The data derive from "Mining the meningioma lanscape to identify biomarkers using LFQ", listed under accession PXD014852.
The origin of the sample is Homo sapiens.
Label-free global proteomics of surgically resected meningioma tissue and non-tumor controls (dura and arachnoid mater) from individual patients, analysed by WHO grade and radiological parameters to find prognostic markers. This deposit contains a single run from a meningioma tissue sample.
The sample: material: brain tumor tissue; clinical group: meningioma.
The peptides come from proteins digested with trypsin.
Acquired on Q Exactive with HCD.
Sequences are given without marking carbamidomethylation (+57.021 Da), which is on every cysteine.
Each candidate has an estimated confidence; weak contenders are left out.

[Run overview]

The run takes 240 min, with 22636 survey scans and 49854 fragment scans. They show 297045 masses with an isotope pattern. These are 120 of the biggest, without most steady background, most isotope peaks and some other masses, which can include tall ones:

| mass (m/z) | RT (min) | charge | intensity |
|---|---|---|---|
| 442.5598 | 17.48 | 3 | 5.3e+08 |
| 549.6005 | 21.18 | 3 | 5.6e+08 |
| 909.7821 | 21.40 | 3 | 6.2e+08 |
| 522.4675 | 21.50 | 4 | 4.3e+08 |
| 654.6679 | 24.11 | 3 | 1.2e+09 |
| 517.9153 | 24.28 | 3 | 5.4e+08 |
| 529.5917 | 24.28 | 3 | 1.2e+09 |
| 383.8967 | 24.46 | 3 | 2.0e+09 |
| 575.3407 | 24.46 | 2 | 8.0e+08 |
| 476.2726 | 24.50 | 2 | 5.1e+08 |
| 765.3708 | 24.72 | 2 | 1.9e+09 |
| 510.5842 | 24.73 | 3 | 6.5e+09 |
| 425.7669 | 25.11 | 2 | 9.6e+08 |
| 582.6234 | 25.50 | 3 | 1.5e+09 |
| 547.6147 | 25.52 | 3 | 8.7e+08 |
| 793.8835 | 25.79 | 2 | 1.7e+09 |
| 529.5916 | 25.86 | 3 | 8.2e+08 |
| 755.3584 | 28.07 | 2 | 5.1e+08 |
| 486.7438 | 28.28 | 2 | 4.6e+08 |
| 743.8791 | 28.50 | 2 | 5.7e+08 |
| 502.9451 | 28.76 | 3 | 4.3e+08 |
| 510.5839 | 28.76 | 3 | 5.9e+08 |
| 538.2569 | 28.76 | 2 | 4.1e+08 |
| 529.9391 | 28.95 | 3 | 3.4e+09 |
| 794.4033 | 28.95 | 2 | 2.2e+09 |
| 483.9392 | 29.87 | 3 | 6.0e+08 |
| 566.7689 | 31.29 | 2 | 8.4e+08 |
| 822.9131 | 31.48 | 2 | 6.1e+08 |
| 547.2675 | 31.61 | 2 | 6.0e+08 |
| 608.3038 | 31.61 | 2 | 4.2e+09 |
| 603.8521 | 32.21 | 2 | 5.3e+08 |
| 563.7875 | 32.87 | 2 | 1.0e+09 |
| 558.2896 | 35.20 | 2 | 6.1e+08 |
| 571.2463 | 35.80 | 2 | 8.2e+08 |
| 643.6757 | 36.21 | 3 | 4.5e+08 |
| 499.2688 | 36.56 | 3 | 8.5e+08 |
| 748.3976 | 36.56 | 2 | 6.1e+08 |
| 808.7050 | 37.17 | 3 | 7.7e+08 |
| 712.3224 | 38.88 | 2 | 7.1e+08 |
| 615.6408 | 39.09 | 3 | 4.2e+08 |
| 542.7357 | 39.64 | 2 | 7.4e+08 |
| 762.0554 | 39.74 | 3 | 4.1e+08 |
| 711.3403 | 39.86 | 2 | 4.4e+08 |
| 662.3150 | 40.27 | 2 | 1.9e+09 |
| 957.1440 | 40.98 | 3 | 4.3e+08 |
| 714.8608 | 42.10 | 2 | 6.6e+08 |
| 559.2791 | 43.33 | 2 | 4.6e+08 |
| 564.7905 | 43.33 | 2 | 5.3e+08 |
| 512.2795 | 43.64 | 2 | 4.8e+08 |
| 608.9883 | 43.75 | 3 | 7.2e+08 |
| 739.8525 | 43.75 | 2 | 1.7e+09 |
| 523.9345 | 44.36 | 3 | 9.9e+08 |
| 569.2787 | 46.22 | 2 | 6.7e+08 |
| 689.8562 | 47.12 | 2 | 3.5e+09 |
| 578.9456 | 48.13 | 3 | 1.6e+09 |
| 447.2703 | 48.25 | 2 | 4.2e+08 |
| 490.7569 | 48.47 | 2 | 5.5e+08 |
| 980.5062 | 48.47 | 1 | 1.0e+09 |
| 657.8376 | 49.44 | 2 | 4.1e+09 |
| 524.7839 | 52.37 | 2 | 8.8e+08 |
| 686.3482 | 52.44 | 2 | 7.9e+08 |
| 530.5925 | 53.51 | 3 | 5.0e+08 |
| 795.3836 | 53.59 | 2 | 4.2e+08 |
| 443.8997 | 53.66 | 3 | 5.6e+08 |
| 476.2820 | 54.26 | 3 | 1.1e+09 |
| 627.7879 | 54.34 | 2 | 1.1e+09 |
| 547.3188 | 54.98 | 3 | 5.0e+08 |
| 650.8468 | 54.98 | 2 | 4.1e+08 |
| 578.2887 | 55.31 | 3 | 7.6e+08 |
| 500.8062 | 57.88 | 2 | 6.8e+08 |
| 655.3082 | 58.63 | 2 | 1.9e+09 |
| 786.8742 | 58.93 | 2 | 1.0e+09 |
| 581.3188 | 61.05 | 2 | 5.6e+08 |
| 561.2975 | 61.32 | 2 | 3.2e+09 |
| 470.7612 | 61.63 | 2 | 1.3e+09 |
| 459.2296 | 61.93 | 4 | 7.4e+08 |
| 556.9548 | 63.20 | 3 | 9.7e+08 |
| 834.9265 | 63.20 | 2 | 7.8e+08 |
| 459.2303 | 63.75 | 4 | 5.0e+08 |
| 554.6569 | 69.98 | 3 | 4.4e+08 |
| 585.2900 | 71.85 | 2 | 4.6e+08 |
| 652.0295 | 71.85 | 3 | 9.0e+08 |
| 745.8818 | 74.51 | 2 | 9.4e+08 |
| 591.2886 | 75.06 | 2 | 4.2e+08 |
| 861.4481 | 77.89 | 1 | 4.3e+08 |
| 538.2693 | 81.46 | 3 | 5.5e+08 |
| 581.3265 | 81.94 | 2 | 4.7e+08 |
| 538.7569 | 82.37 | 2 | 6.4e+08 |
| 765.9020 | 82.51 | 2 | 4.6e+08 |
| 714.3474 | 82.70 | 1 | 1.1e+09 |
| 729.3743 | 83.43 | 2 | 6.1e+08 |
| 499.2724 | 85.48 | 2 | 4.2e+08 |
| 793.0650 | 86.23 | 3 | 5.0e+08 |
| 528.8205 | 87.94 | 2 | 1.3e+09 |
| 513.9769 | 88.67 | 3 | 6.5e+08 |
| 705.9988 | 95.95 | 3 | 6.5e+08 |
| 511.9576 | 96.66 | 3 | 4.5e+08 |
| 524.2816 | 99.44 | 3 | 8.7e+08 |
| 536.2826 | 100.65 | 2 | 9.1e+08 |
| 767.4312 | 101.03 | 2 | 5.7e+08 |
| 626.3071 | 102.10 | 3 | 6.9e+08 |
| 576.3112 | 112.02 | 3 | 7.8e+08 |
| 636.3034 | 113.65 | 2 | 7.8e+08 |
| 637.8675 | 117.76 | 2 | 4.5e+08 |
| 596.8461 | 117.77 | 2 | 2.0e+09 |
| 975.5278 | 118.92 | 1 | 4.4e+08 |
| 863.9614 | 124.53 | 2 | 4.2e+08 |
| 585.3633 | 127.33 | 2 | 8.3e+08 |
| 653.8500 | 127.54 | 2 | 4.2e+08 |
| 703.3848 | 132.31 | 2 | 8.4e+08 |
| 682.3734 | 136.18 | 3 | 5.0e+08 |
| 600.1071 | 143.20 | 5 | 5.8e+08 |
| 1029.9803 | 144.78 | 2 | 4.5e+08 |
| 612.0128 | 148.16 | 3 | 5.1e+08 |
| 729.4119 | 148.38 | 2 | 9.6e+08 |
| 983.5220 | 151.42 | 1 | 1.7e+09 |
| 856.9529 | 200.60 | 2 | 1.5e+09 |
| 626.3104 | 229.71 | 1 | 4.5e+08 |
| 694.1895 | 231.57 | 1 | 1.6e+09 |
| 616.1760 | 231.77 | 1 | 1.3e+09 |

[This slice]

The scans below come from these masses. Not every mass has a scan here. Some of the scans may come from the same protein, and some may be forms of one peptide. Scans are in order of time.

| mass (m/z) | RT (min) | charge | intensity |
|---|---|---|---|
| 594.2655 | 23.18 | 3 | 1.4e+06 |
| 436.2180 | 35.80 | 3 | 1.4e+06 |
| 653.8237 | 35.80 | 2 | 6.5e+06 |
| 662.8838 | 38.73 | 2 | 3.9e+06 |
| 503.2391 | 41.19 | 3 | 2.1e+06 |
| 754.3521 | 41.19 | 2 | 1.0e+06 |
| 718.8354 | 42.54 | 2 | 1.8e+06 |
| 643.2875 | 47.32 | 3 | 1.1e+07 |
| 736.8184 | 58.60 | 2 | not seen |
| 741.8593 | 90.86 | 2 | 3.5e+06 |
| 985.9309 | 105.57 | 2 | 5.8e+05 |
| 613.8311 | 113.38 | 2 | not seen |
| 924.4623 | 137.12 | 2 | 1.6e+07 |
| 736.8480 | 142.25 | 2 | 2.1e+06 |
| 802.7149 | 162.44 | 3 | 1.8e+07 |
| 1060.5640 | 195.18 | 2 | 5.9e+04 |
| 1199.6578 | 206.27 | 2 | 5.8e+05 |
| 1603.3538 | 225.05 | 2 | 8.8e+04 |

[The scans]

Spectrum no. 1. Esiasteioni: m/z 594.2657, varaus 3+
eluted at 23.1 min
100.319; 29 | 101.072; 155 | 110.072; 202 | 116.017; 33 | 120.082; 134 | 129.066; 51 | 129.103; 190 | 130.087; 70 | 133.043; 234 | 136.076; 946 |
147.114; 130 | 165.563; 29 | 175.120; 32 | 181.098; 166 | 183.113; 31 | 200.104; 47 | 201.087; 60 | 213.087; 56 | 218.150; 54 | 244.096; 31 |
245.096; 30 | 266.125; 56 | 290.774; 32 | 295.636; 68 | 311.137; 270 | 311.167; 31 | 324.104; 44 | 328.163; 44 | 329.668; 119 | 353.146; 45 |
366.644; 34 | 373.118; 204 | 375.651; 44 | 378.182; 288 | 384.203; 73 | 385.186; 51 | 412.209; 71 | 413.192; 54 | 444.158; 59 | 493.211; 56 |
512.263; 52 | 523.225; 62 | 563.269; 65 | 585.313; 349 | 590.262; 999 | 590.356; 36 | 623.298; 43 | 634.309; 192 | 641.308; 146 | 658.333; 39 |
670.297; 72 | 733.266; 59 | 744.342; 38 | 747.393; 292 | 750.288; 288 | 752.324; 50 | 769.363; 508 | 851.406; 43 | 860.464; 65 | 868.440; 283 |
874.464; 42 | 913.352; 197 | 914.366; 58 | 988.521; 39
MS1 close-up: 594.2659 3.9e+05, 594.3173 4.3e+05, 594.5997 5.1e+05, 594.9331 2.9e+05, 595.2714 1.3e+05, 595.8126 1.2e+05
Best match: VFHQEQVYCPDCAK
Probability correct: 99%
Peak labels: 147.114 is y_1; 218.150 is y_2; 378.182 is y_3; 493.211 is y_4; 590.262 is y_5; 295.636 is y_5^2+; 750.288 is y_6; 375.651 is y_6^2+; 913.352 is y_7; 384.203 is b_3; 512.263 is b_4; 641.308 is b_5; 769.363 is b_6; 385.186 is b_6^2+; 868.440 is b_7; 129.103 is y_1-18; 130.087 is y_1-17; 733.266 is y_6-17; 366.644 is y_6-18^2+; 623.298 is b_5-18; 851.406 is b_7-17; 213.087 is int(PD); 266.125 is int(HQ); 324.104 is int(YC); 373.118 is int(CPD); 413.192 is int(FHQ); 444.158 is int(PDCA); 523.225 is int(HQEQ); 101.072 is Imm-Q; 110.072 is Imm-H; 120.082 is Imm-F; 133.043 is Imm-C(cam); 136.076 is Imm-Y

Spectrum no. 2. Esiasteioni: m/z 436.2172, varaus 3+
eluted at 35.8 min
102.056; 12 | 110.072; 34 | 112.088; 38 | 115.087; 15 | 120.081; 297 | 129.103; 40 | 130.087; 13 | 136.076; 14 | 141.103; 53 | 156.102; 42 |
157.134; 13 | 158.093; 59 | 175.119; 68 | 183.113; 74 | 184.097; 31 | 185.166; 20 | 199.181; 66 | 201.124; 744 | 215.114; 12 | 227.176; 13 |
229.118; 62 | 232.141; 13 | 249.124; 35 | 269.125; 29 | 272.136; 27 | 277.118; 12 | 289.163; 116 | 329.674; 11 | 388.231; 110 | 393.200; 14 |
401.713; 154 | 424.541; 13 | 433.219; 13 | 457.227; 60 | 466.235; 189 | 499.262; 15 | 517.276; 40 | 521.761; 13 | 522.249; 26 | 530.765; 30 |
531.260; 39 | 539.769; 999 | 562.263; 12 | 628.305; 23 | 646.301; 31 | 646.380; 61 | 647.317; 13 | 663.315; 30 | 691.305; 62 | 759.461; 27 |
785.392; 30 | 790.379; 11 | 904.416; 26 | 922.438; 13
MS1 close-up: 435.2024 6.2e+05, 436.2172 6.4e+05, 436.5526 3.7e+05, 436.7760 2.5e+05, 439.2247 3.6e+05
Best match: DLFEREEVGGR
Probability correct: 99%
Peak labels: 175.119 is y_1; 232.141 is y_2; 289.163 is y_3; 388.231 is y_4; 517.276 is y_5; 401.713 is y_7^2+; 466.235 is y_8^2+; 539.769 is y_9^2+; 229.118 is b_2; 790.379 is b_6; 158.093 is y_1-17; 215.114 is y_2-17; 272.136 is y_3-17; 499.262 is y_5-18; 628.305 is y_6-18; 785.392 is y_7-17; 393.200 is y_7-17^2+; 457.227 is y_8-18^2+; 530.765 is y_9-18^2+; 531.260 is y_9-17^2+; 201.124 is a_2; 249.124 is int(FE-28); 277.118 is int(FE); 433.219 is int(FER); 562.263 is int(FERE); 102.056 is Imm-E; 112.088 is Imm-R-17; 120.081 is Imm-F

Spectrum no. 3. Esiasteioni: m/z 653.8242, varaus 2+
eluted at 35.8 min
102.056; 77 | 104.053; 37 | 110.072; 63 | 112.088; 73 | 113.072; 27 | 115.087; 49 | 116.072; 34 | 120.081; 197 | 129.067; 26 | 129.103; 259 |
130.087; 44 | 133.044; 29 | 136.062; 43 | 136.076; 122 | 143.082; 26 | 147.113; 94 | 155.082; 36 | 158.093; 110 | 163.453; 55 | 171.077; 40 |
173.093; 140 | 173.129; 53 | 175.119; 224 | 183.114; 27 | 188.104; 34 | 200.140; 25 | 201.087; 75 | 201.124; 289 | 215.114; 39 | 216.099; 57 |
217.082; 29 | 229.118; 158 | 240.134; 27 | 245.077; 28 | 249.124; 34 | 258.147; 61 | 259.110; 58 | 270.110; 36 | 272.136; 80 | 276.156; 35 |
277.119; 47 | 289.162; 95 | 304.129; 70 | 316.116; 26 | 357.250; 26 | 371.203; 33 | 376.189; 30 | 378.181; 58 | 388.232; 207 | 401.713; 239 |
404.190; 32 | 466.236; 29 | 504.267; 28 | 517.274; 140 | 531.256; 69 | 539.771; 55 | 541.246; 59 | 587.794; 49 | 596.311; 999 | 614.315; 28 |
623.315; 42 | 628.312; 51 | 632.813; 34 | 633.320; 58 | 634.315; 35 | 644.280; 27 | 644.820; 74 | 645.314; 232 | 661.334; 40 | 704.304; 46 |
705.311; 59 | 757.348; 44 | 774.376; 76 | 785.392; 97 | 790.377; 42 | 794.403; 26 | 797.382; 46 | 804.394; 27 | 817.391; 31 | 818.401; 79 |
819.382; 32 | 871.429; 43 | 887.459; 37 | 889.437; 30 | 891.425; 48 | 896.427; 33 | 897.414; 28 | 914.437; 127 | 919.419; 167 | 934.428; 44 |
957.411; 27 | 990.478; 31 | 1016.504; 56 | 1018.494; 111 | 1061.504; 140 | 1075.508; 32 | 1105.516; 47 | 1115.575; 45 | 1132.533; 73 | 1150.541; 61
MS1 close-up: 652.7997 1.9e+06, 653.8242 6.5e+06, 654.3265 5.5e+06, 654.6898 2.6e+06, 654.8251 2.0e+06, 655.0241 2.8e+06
The same neutral mass as scan 2, at another charge and at about the same time. The peaks in common include that scan's b_6, y_1, y_3, y_4, y_5, y_7^2+, y_8^2+ and y_9^2+.
Best match: DLFEREEVGGR
Probability correct: 99%
Peak labels: 175.119 is y_1; 289.162 is y_3; 388.232 is y_4; 517.274 is y_5; 401.713 is y_7^2+; 466.236 is y_8^2+; 539.771 is y_9^2+; 596.311 is y_10^2+; 229.118 is b_2; 376.189 is b_3; 661.334 is b_5; 790.377 is b_6; 919.419 is b_7; 1018.494 is b_8; 1075.508 is b_9; 1132.533 is b_10; 158.093 is y_1-17; 215.114 is y_2-17; 272.136 is y_3-17; 371.203 is y_4-17; 628.312 is y_6-18; 785.392 is y_7-17; 914.437 is y_8-17; 1061.504 is y_9-17; 531.256 is y_9-17^2+; 587.794 is y_10-17^2+; 201.124 is a_2; 891.425 is a_7; 644.820 is p-18^2+; 645.314 is p-17^2+; 249.124 is int(FE-28); 259.110 is int(FE-18); 277.119 is int(FE); 102.056 is Imm-E; 112.088 is Imm-R-17; 120.081 is Imm-F

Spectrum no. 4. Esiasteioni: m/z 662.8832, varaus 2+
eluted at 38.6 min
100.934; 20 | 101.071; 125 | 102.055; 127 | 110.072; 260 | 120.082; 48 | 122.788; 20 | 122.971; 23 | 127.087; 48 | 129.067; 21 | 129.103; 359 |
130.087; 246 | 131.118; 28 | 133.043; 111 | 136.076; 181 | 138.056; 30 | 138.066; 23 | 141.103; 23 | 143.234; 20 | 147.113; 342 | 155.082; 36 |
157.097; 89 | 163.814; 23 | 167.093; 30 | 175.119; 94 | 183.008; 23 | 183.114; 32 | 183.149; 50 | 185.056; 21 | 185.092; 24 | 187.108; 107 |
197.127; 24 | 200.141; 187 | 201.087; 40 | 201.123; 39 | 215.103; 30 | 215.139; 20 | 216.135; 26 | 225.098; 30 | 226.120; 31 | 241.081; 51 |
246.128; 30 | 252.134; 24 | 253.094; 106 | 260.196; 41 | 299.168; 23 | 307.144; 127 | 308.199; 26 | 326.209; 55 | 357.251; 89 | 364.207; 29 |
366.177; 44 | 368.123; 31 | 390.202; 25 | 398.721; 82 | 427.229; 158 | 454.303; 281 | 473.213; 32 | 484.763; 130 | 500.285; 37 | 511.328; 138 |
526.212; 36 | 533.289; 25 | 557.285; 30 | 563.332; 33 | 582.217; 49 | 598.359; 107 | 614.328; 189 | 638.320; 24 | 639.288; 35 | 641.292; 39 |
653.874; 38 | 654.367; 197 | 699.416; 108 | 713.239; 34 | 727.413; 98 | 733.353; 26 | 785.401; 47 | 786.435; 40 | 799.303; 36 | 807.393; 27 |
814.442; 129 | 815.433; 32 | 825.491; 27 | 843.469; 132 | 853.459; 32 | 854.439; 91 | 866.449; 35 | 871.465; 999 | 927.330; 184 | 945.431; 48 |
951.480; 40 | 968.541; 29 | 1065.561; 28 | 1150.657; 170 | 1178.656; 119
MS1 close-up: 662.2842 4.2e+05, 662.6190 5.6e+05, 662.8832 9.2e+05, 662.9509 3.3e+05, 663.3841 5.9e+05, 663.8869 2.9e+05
Best match: RETLNISGPPLK
Probability correct: 99%
Peak labels: 147.113 is y_1; 260.196 is y_2; 357.251 is y_3; 454.303 is y_4; 511.328 is y_5; 598.359 is y_6; 825.491 is y_8; 500.285 is b_4; 614.328 is b_5; 727.413 is b_6; 364.207 is b_6^2+; 814.442 is b_7; 871.465 is b_8; 484.763 is b_9^2+; 1065.561 is b_10; 533.289 is b_10^2+; 1178.656 is b_11; 129.103 is y_1-18; 130.087 is y_1-17; 1150.657 is y_11-18; 398.721 is b_7-18^2+; 853.459 is b_8-18; 854.439 is b_8-17; 427.229 is b_8-18^2+; 951.480 is b_9-17; 699.416 is a_6; 843.469 is a_8; 653.874 is p-18^2+; 654.367 is p-17^2+; 127.087 is int(GP-28); 155.082 is int(GP); 183.114 is int(IS-18); 197.127 is int(TL-18); 201.123 is int(IS); 215.139 is int(TL); 252.134 is int(GPP); 308.199 is int(PPL); 102.055 is Imm-E

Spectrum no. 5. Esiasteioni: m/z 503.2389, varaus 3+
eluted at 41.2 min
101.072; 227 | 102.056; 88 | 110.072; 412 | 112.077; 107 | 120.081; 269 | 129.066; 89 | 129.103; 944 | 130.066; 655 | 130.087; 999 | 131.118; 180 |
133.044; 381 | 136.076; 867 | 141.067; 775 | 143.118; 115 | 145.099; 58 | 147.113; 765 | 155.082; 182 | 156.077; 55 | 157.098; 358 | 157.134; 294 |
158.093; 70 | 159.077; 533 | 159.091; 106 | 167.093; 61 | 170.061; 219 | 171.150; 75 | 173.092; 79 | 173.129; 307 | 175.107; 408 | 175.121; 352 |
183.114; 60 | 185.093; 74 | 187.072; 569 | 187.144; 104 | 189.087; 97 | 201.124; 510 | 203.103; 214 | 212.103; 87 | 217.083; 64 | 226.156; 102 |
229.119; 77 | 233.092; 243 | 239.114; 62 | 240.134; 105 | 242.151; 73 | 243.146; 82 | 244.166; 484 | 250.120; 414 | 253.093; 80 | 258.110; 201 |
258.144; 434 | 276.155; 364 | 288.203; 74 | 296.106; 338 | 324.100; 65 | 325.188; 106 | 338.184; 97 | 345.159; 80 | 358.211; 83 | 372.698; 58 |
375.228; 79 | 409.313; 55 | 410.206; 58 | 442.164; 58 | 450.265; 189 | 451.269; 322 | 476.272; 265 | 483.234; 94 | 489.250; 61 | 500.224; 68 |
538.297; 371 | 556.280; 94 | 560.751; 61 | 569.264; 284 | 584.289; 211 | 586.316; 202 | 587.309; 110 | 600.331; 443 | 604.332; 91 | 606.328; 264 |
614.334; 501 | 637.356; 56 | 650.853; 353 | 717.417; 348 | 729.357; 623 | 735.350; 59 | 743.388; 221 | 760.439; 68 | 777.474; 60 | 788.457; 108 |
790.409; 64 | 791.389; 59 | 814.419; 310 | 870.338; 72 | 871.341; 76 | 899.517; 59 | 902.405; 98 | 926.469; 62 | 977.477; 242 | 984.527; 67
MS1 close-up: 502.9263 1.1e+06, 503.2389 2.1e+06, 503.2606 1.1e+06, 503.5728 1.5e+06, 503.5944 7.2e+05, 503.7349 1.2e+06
Best match: ADALCYAHTFNPK
Probability correct: 99%
Peak labels: 147.113 is y_1; 244.166 is y_2; 358.211 is y_3; 606.328 is y_5; 743.388 is y_6; 814.419 is y_7; 977.477 is y_8; 489.250 is y_8^2+; 569.264 is y_9^2+; 187.072 is b_2; 258.110 is b_3; 129.103 is y_1-18; 130.087 is y_1-17; 226.156 is y_2-18; 560.751 is y_9-17^2+; 159.077 is a_2; 345.159 is int(ALC); 500.224 is int(HTFN); 110.072 is Imm-H; 120.081 is Imm-F; 133.044 is Imm-C(cam); 136.076 is Imm-Y

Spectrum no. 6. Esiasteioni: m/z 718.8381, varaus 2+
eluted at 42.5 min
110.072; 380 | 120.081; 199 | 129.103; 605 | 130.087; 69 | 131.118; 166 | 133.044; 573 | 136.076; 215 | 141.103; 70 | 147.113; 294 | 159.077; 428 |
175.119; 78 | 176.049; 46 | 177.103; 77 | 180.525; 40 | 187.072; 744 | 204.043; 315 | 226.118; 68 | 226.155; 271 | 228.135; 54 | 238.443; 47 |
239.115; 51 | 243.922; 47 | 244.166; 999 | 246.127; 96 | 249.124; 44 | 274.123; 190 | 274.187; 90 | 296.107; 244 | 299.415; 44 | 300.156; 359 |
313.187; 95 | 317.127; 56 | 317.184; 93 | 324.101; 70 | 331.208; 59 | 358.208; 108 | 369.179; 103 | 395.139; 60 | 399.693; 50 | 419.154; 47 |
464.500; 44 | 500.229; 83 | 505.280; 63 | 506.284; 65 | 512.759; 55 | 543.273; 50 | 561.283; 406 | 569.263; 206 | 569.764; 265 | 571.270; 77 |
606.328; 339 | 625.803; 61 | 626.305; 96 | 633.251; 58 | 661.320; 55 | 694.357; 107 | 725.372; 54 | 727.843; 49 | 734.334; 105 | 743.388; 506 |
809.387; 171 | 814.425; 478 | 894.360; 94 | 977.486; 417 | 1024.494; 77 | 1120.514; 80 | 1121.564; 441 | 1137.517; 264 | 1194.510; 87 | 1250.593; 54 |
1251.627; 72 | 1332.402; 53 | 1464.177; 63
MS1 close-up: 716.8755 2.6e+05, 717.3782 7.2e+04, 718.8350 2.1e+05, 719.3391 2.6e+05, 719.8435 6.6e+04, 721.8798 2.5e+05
Relative to scan 5, the neutral mass is about 71.03 Da lighter. The peaks in common include that scan's y_1, y_2, y_3, y_5, y_6, y_7, y_8 and y_9^2+. Moved by the same mass: scan 5's b_3 to 187.072 (b_2 here).
Best match: DALCYAHTFNPK
Probability correct: 99%
Peak labels: 147.113 is y_1; 244.166 is y_2; 358.208 is y_3; 505.280 is y_4; 606.328 is y_5; 743.388 is y_6; 814.425 is y_7; 977.486 is y_8; 1137.517 is y_9; 569.263 is y_9^2+; 1250.593 is y_10; 625.803 is y_10^2+; 661.320 is y_11^2+; 187.072 is b_2; 300.156 is b_3; 129.103 is y_1-18; 130.087 is y_1-17; 226.155 is y_2-18; 725.372 is y_6-18; 159.077 is a_2; 239.115 is int(HT); 246.127 is int(LC-28); 249.124 is int(TF); 274.123 is int(LC); 296.107 is int(CY-28); 324.101 is int(CY); 395.139 is int(CYA); 500.229 is int(HTFN); 110.072 is Imm-H; 120.081 is Imm-F; 133.044 is Imm-C(cam); 136.076 is Imm-Y; 569.764 is y_9^2+ isotope

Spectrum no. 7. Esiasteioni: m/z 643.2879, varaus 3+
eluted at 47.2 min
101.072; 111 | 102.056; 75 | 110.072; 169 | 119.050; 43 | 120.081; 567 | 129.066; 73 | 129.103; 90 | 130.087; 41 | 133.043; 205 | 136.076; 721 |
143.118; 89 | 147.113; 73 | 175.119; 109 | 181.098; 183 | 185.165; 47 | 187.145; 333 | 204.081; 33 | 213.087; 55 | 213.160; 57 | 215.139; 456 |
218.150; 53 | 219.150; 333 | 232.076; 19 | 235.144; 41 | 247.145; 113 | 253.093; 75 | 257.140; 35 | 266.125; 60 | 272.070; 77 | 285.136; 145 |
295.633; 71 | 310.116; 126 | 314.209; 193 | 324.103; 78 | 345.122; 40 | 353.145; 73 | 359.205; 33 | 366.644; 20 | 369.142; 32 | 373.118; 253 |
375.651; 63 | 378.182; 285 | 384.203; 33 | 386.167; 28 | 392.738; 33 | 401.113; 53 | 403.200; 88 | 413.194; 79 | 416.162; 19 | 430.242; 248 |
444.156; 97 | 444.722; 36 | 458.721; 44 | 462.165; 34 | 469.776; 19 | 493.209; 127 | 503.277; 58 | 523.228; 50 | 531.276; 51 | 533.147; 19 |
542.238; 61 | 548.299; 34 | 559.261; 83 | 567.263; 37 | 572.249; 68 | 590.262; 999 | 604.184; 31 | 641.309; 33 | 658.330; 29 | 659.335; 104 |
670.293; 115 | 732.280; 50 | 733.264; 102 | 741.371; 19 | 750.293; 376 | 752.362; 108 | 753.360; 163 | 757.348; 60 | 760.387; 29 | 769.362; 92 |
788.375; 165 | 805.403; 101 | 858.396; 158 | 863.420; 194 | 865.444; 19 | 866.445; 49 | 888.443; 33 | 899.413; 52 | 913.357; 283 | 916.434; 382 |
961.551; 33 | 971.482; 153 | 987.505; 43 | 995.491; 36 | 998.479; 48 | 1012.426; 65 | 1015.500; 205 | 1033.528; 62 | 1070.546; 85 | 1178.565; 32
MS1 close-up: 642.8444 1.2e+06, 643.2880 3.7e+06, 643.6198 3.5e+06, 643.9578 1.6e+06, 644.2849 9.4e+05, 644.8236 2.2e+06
Relative to scan 1, the neutral mass is about 147.07 Da heavier. Recurring here: scan 1's y_2, y_3, y_4, y_5, y_5^2+, y_6, y_6^2+ and y_7. Shifted by that mass, divided by the ion's charge: scan 1's b_3 to 531.276 (b_4 here), b_4 to 659.335 (b_5 here), b_5 to 788.375 (b_6 here), b_6 to 916.434 (b_7 here), b_6^2+ to 458.721 (b_7^2+ here).
Best match: FVFHQEQVYCPDCAK
Probability correct: 99%
Peak labels: 147.113 is y_1; 218.150 is y_2; 378.182 is y_3; 493.209 is y_4; 590.262 is y_5; 295.633 is y_5^2+; 750.293 is y_6; 375.651 is y_6^2+; 913.357 is y_7; 1012.426 is y_8; 247.145 is b_2; 531.276 is b_4; 659.335 is b_5; 788.375 is b_6; 916.434 is b_7; 458.721 is b_7^2+; 1015.500 is b_8; 1178.565 is b_9; 129.103 is y_1-18; 130.087 is y_1-17; 572.249 is y_5-18; 732.280 is y_6-18; 733.264 is y_6-17; 366.644 is y_6-18^2+; 899.413 is b_7-17; 998.479 is b_8-17; 219.150 is a_2; 503.277 is a_4; 888.443 is a_7; 987.505 is a_8; 204.081 is int(CA-28); 213.087 is int(PD); 232.076 is int(CA); 257.140 is int(FH-28); 266.125 is int(HQ); 285.136 is int(FH); 324.103 is int(YC); 373.118 is int(CPD); 384.203 is int(VFH); 386.167 is int(QEQ); 413.194 is int(FHQ); 444.156 is int(PDCA); 523.228 is int(HQEQ); 533.147 is int(CPDC); 542.238 is int(FHQE); 101.072 is Imm-Q; 102.056 is Imm-E; 110.072 is Imm-H; 120.081 is Imm-F; 133.043 is Imm-C(cam); 136.076 is Imm-Y

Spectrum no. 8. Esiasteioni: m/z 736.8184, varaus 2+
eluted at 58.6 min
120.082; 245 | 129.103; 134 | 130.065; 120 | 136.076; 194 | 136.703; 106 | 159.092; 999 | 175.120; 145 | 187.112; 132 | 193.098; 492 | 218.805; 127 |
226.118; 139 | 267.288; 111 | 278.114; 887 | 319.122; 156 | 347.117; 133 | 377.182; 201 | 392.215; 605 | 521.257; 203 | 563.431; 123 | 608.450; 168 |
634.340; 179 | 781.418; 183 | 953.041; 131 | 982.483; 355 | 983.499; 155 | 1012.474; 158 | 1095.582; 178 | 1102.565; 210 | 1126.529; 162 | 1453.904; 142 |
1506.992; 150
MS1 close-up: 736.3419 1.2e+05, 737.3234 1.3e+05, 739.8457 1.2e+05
Best match: WCNCAFLESSAK
Probability correct: 99%
Peak labels: 392.215 is y_4; 521.257 is y_5; 634.340 is y_6; 781.418 is y_7; 1012.474 is y_9; 1126.529 is y_10; 347.117 is b_2; 129.103 is y_1-18; 319.122 is a_2; 120.082 is Imm-F; 159.092 is Imm-W

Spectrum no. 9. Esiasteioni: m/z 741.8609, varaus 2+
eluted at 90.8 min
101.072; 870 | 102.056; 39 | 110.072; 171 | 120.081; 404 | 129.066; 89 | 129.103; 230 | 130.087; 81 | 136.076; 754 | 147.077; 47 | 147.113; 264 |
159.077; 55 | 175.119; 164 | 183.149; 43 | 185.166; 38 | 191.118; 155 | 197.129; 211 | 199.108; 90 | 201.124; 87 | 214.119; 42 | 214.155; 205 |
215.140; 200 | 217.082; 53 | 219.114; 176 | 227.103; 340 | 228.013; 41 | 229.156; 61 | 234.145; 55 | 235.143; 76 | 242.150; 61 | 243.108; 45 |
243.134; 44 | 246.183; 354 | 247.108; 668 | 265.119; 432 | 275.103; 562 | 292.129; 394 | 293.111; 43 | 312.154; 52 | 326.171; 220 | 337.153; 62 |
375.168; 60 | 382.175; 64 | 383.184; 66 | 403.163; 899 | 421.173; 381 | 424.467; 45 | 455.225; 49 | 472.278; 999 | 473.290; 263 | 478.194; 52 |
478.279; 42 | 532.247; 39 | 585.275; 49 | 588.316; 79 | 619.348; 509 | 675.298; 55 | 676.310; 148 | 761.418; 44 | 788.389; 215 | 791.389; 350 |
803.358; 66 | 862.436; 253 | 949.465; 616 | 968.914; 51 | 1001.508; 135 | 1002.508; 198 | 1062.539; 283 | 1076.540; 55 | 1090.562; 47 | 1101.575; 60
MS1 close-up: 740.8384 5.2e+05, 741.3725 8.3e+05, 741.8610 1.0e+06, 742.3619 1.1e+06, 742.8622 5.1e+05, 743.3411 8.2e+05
Best match: EYQISAGDFPEVK
Probability correct: 99%
Peak labels: 147.113 is y_1; 246.183 is y_2; 472.278 is y_4; 619.348 is y_5; 791.389 is y_7; 862.436 is y_8; 949.465 is y_9; 1062.539 is y_10; 293.111 is b_2; 421.173 is b_3; 129.103 is y_1-18; 130.087 is y_1-17; 229.156 is y_2-17; 275.103 is b_2-18; 403.163 is b_3-18; 675.298 is b_6-17; 102.056 is a_1; 265.119 is a_2; 129.066 is int(AG); 159.077 is int(SA); 199.108 is int(PE-28); 201.124 is int(IS); 214.155 is int(QI-28); 227.103 is int(PE); 242.150 is int(QI); 292.129 is int(YQ); 326.171 is int(PEV); 101.072 is Imm-Q; 120.081 is Imm-F; 136.076 is Imm-Y

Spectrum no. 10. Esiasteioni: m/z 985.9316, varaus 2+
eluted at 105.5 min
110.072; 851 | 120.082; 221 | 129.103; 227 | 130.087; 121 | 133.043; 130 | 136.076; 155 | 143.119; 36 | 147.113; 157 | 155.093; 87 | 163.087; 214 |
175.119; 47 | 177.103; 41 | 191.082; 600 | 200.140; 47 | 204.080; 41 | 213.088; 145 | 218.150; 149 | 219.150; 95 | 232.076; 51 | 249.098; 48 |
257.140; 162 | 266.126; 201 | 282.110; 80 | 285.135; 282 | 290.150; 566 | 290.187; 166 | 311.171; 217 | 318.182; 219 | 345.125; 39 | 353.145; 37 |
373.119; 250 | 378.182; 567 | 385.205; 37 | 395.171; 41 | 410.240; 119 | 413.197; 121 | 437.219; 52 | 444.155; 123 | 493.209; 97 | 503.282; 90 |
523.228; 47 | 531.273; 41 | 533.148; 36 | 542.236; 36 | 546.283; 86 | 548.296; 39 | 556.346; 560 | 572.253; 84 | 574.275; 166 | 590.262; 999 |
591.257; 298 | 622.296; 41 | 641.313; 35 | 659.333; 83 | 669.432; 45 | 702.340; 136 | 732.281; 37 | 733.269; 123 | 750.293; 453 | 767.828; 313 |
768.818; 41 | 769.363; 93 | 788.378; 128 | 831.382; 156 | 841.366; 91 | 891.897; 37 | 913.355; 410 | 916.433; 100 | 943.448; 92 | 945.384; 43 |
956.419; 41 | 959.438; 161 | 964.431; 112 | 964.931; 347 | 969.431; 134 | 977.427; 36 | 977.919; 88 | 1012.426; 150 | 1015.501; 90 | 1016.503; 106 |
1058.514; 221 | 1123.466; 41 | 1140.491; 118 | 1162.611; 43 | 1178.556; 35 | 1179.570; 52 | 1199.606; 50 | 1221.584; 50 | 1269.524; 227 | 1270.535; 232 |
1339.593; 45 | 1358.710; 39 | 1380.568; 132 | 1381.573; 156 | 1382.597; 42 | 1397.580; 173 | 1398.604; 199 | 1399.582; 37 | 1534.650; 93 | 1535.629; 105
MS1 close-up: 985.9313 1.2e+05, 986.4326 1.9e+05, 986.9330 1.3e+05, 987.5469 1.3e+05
Relative to scan 7, the neutral mass is about 43.01 Da heavier. Shared peaks include that scan's y_1, y_2, y_3, y_4, y_5, y_6, y_7 and y_8. Moved by the same mass: scan 7's b_2 to 290.150, b_4 to 574.275, b_5 to 702.340, b_6 to 831.382, b_7 to 959.438.
Best match: [Carbamyl]-FVFHQEQVYCPDCAK
Probability correct: 90%
Peak labels: 147.113 is y_1; 218.150 is y_2; 378.182 is y_3; 493.209 is y_4; 590.262 is y_5; 750.293 is y_6; 913.355 is y_7; 1012.426 is y_8; 1140.491 is y_9; 1269.524 is y_10; 1397.580 is y_11; 1534.650 is y_12; 767.828 is y_12^2+; 841.366 is y_13^2+; 191.082 is b_1; 290.150 is b_2; 437.219 is b_3; 574.275 is b_4; 702.340 is b_5; 831.382 is b_6; 959.438 is b_7; 1058.514 is b_8; 1221.584 is b_9; 129.103 is y_1-18; 130.087 is y_1-17; 200.140 is y_2-18; 572.253 is y_5-18; 732.281 is y_6-18; 733.269 is y_6-17; 1123.466 is y_9-17; 1380.568 is y_11-17; 163.087 is a_1; 546.283 is a_4; 977.427 is p-17^2+; 204.080 is int(CA-28); 213.088 is int(PD); 232.076 is int(CA); 257.140 is int(FH-28); 266.126 is int(HQ); 285.135 is int(FH); 373.119 is int(CPD); 395.171 is int(HQE); 413.197 is int(FHQ); 444.155 is int(PDCA); 523.228 is int(HQEQ); 533.148 is int(CPDC); 542.236 is int(FHQE); 110.072 is Imm-H; 120.082 is Imm-F; 133.043 is Imm-C(cam); 136.076 is Imm-Y; 1270.535 is y_10 isotope; 1381.573 is y_11-17 isotope

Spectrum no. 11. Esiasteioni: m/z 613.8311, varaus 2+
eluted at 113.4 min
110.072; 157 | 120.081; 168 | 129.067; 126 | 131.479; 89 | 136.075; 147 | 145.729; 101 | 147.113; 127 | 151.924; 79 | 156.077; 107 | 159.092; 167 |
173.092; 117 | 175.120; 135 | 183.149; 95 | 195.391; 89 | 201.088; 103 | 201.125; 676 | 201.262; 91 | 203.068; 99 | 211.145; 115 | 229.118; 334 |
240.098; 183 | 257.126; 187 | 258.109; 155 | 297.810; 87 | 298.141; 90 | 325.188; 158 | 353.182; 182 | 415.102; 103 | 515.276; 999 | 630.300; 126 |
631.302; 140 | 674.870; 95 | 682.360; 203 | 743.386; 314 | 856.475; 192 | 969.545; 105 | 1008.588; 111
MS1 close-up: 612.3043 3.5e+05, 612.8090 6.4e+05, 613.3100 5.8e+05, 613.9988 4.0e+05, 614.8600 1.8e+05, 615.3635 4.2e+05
Best match: EQLLLDGPWR
Probability correct: 99%
Peak labels: 175.120 is y_1; 515.276 is y_4; 630.300 is y_5; 743.386 is y_6; 856.475 is y_7; 969.545 is y_8; 258.109 is b_2; 240.098 is b_2-18; 353.182 is b_3-18; 159.092 is Imm-W

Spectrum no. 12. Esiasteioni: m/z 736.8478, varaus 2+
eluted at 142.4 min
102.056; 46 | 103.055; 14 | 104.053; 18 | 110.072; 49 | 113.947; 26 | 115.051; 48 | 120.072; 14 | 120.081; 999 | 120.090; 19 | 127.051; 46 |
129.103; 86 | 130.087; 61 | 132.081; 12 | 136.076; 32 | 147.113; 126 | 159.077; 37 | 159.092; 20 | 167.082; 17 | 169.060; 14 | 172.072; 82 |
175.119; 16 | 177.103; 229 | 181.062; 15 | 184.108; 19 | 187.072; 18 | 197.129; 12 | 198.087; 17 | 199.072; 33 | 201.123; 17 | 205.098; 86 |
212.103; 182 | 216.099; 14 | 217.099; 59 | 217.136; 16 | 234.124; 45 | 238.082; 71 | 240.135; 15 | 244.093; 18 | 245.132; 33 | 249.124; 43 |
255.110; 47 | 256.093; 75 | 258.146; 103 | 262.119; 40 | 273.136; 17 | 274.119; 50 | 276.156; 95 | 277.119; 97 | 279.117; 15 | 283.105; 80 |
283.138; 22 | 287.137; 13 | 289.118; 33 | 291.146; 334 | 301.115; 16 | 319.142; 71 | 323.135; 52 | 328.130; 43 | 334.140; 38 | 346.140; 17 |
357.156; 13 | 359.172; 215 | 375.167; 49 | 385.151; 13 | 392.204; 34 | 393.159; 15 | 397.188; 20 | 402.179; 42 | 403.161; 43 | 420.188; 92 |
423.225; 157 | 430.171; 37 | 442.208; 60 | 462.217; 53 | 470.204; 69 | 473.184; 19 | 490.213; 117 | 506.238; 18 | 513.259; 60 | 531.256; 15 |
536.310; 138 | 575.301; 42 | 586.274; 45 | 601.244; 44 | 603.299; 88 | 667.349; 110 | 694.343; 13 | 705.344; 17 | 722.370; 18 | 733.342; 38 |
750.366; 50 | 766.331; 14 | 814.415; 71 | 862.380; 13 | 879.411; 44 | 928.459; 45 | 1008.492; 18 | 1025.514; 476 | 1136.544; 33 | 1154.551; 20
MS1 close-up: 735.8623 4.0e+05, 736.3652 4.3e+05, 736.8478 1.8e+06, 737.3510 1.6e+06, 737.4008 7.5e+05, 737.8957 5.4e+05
Best match: GGGFEPNFMLFEK
Probability correct: 99%
Peak labels: 147.113 is y_1; 276.156 is y_2; 423.225 is y_3; 536.310 is y_4; 667.349 is y_5; 814.415 is y_6; 928.459 is y_7; 1025.514 is y_8; 513.259 is y_8^2+; 1154.551 is y_9; 115.051 is b_2; 172.072 is b_3; 319.142 is b_4; 129.103 is y_1-18; 130.087 is y_1-17; 258.146 is y_2-18; 1008.492 is y_8-17; 1136.544 is y_9-18; 430.171 is b_5-18; 291.146 is a_4; 177.103 is int(GF-28); 184.108 is int(PN-28); 205.098 is int(GF); 212.103 is int(PN); 217.136 is int(ML-28); 234.124 is int(NF-28); 245.132 is int(ML); 249.124 is int(FE-28); 262.119 is int(NF); 277.119 is int(FE); 279.117 is int(FM); 334.140 is int(GFE); 359.172 is int(PNF); 392.204 is int(FML); 393.159 is int(NFM); 490.213 is int(PNFM); 603.299 is int(PNFML); 750.366 is int(PNFMLF); 102.056 is Imm-E; 104.053 is Imm-M; 120.081 is Imm-F

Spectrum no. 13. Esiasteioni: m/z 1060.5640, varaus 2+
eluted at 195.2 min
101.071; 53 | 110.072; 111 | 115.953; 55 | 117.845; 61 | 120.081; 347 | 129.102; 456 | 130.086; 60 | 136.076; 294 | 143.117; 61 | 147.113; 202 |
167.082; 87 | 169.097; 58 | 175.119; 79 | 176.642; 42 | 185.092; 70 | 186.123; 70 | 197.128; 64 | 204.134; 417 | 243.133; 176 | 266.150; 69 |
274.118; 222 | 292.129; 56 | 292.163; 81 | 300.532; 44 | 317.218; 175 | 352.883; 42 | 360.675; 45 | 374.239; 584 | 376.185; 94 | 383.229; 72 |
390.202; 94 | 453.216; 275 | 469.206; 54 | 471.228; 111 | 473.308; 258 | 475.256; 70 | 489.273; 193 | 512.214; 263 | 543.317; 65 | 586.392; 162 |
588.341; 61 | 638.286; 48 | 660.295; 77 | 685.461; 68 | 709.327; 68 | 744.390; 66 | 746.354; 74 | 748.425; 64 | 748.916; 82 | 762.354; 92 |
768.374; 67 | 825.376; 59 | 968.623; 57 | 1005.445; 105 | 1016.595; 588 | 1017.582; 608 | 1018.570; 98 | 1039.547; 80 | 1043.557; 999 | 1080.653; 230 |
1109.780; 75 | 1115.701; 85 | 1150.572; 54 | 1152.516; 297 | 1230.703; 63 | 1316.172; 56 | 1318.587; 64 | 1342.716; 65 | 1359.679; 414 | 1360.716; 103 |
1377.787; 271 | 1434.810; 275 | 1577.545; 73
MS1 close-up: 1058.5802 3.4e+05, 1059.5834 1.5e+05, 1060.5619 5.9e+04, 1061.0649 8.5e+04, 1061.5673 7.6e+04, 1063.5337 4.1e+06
Best match: [Carbamyl]-TFYGLHQDFPSVVLVGLGK
Probability correct: 90%
Peak labels: 147.113 is y_1; 204.134 is y_2; 317.218 is y_3; 374.239 is y_4; 473.308 is y_5; 586.392 is y_6; 685.461 is y_7; 968.623 is y_10; 1230.703 is y_12; 748.425 is y_14^2+; 292.129 is b_2; 512.214 is b_4; 762.354 is b_6; 1005.445 is b_8; 1152.516 is b_9; 129.102 is y_1-18; 130.086 is y_1-17; 186.123 is y_2-18; 274.118 is b_2-18; 1318.587 is b_11-18; 660.295 is b_11-17^2+; 709.327 is b_12-18^2+; 383.229 is int(PSVV); 101.071 is Imm-Q; 110.072 is Imm-H; 120.081 is Imm-F; 136.076 is Imm-Y

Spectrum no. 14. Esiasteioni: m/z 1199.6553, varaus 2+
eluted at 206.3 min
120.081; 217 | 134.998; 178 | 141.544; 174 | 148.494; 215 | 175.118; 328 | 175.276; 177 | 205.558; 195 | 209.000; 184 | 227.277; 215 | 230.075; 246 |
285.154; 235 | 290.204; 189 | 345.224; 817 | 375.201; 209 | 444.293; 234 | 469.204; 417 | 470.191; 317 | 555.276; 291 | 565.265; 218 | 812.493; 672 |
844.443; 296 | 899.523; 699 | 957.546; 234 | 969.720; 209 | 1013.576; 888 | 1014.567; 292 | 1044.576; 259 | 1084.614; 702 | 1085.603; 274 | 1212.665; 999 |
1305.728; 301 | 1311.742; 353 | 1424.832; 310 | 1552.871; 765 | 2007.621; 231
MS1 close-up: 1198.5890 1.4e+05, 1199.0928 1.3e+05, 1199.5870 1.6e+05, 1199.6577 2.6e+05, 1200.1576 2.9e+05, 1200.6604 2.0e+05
Best match: SIDNGIFVQLVQANSPASLVGLR
Probability correct: 99%
Peak labels: 175.118 is y_1; 345.224 is y_3; 444.293 is y_4; 812.493 is y_8; 899.523 is y_9; 1013.576 is y_10; 1084.614 is y_11; 1212.665 is y_12; 1311.742 is y_13; 1424.832 is y_14; 1552.871 is y_15; 469.204 is b_5-18; 470.191 is b_5-17; 230.075 is int(DN); 285.154 is int(NGI); 375.201 is int(FVQ); 120.081 is Imm-F

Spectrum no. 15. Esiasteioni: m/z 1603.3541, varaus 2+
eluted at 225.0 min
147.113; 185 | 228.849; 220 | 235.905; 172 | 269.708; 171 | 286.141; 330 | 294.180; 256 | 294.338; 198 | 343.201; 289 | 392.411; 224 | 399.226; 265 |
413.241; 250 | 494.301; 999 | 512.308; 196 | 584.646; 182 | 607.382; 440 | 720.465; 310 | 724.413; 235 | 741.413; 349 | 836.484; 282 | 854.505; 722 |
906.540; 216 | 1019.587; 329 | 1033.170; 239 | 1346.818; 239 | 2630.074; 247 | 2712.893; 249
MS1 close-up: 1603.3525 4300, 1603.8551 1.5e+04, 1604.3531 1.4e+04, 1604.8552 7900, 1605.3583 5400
Best match: VADILTQLLQTDDSAEFNLVNNALLSIFK
Probability correct: 90%
Peak labels: 147.113 is y_1; 294.180 is y_2; 494.301 is y_4; 607.382 is y_5; 720.465 is y_6; 1019.587 is y_9; 286.141 is b_3; 399.226 is b_4; 512.308 is b_5; 741.413 is b_7; 854.505 is b_8; 836.484 is b_8-18; 413.241 is int(ADIL)

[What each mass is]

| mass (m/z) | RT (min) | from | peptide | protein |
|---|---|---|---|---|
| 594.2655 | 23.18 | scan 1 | VFHQEQVYCPDCAK | FHL1 (or a close relative) |
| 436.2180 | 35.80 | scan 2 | DLFEREEVGGR | PCYOX1 |
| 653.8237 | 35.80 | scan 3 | DLFEREEVGGR | PCYOX1 |
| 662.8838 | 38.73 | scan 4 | RETLNISGPPLK | LAP3 |
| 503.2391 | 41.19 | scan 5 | ADALCYAHTFNPK | LAP3 |
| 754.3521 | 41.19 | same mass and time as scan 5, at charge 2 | ADALCYAHTFNPK | LAP3 |
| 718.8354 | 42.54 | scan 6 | DALCYAHTFNPK | LAP3 |
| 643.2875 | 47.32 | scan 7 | FVFHQEQVYCPDCAK | FHL1 (or a close relative) |
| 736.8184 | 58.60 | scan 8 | WCNCAFLESSAK | RAP1A |
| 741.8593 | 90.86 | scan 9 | EYQISAGDFPEVK | EHD4 |
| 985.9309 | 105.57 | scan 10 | [Carbamyl]-FVFHQEQVYCPDCAK | FHL1 (or a close relative) |
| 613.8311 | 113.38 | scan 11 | EQLLLDGPWR | CDC42BPB |
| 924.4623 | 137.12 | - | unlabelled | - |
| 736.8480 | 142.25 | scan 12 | GGGFEPNFMLFEK | GPX1 |
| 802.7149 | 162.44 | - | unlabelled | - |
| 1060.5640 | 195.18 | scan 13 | [Carbamyl]-TFYGLHQDFPSVVLVGLGK | LAP3 |
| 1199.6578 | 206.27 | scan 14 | SIDNGIFVQLVQANSPASLVGLR | SDCBP |
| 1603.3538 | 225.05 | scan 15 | VADILTQLLQTDDSAEFNLVNNALLSIFK | API5 |

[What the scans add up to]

- Scans 1, 7 and 10: 2 peptides of Isoform 1 of Four and a half LIM domains protein 1 (FHL1, Q13642-1). These scans cover residues 264-278 of its 280 residues. Each could also come from a close relative.
- Scans 4, 5, 6 and 13: 4 peptides of Cytosol aminopeptidase (LAP3, P28838). These scans cover residues 68-79, 85-103 and 372-384 of its 519 residues.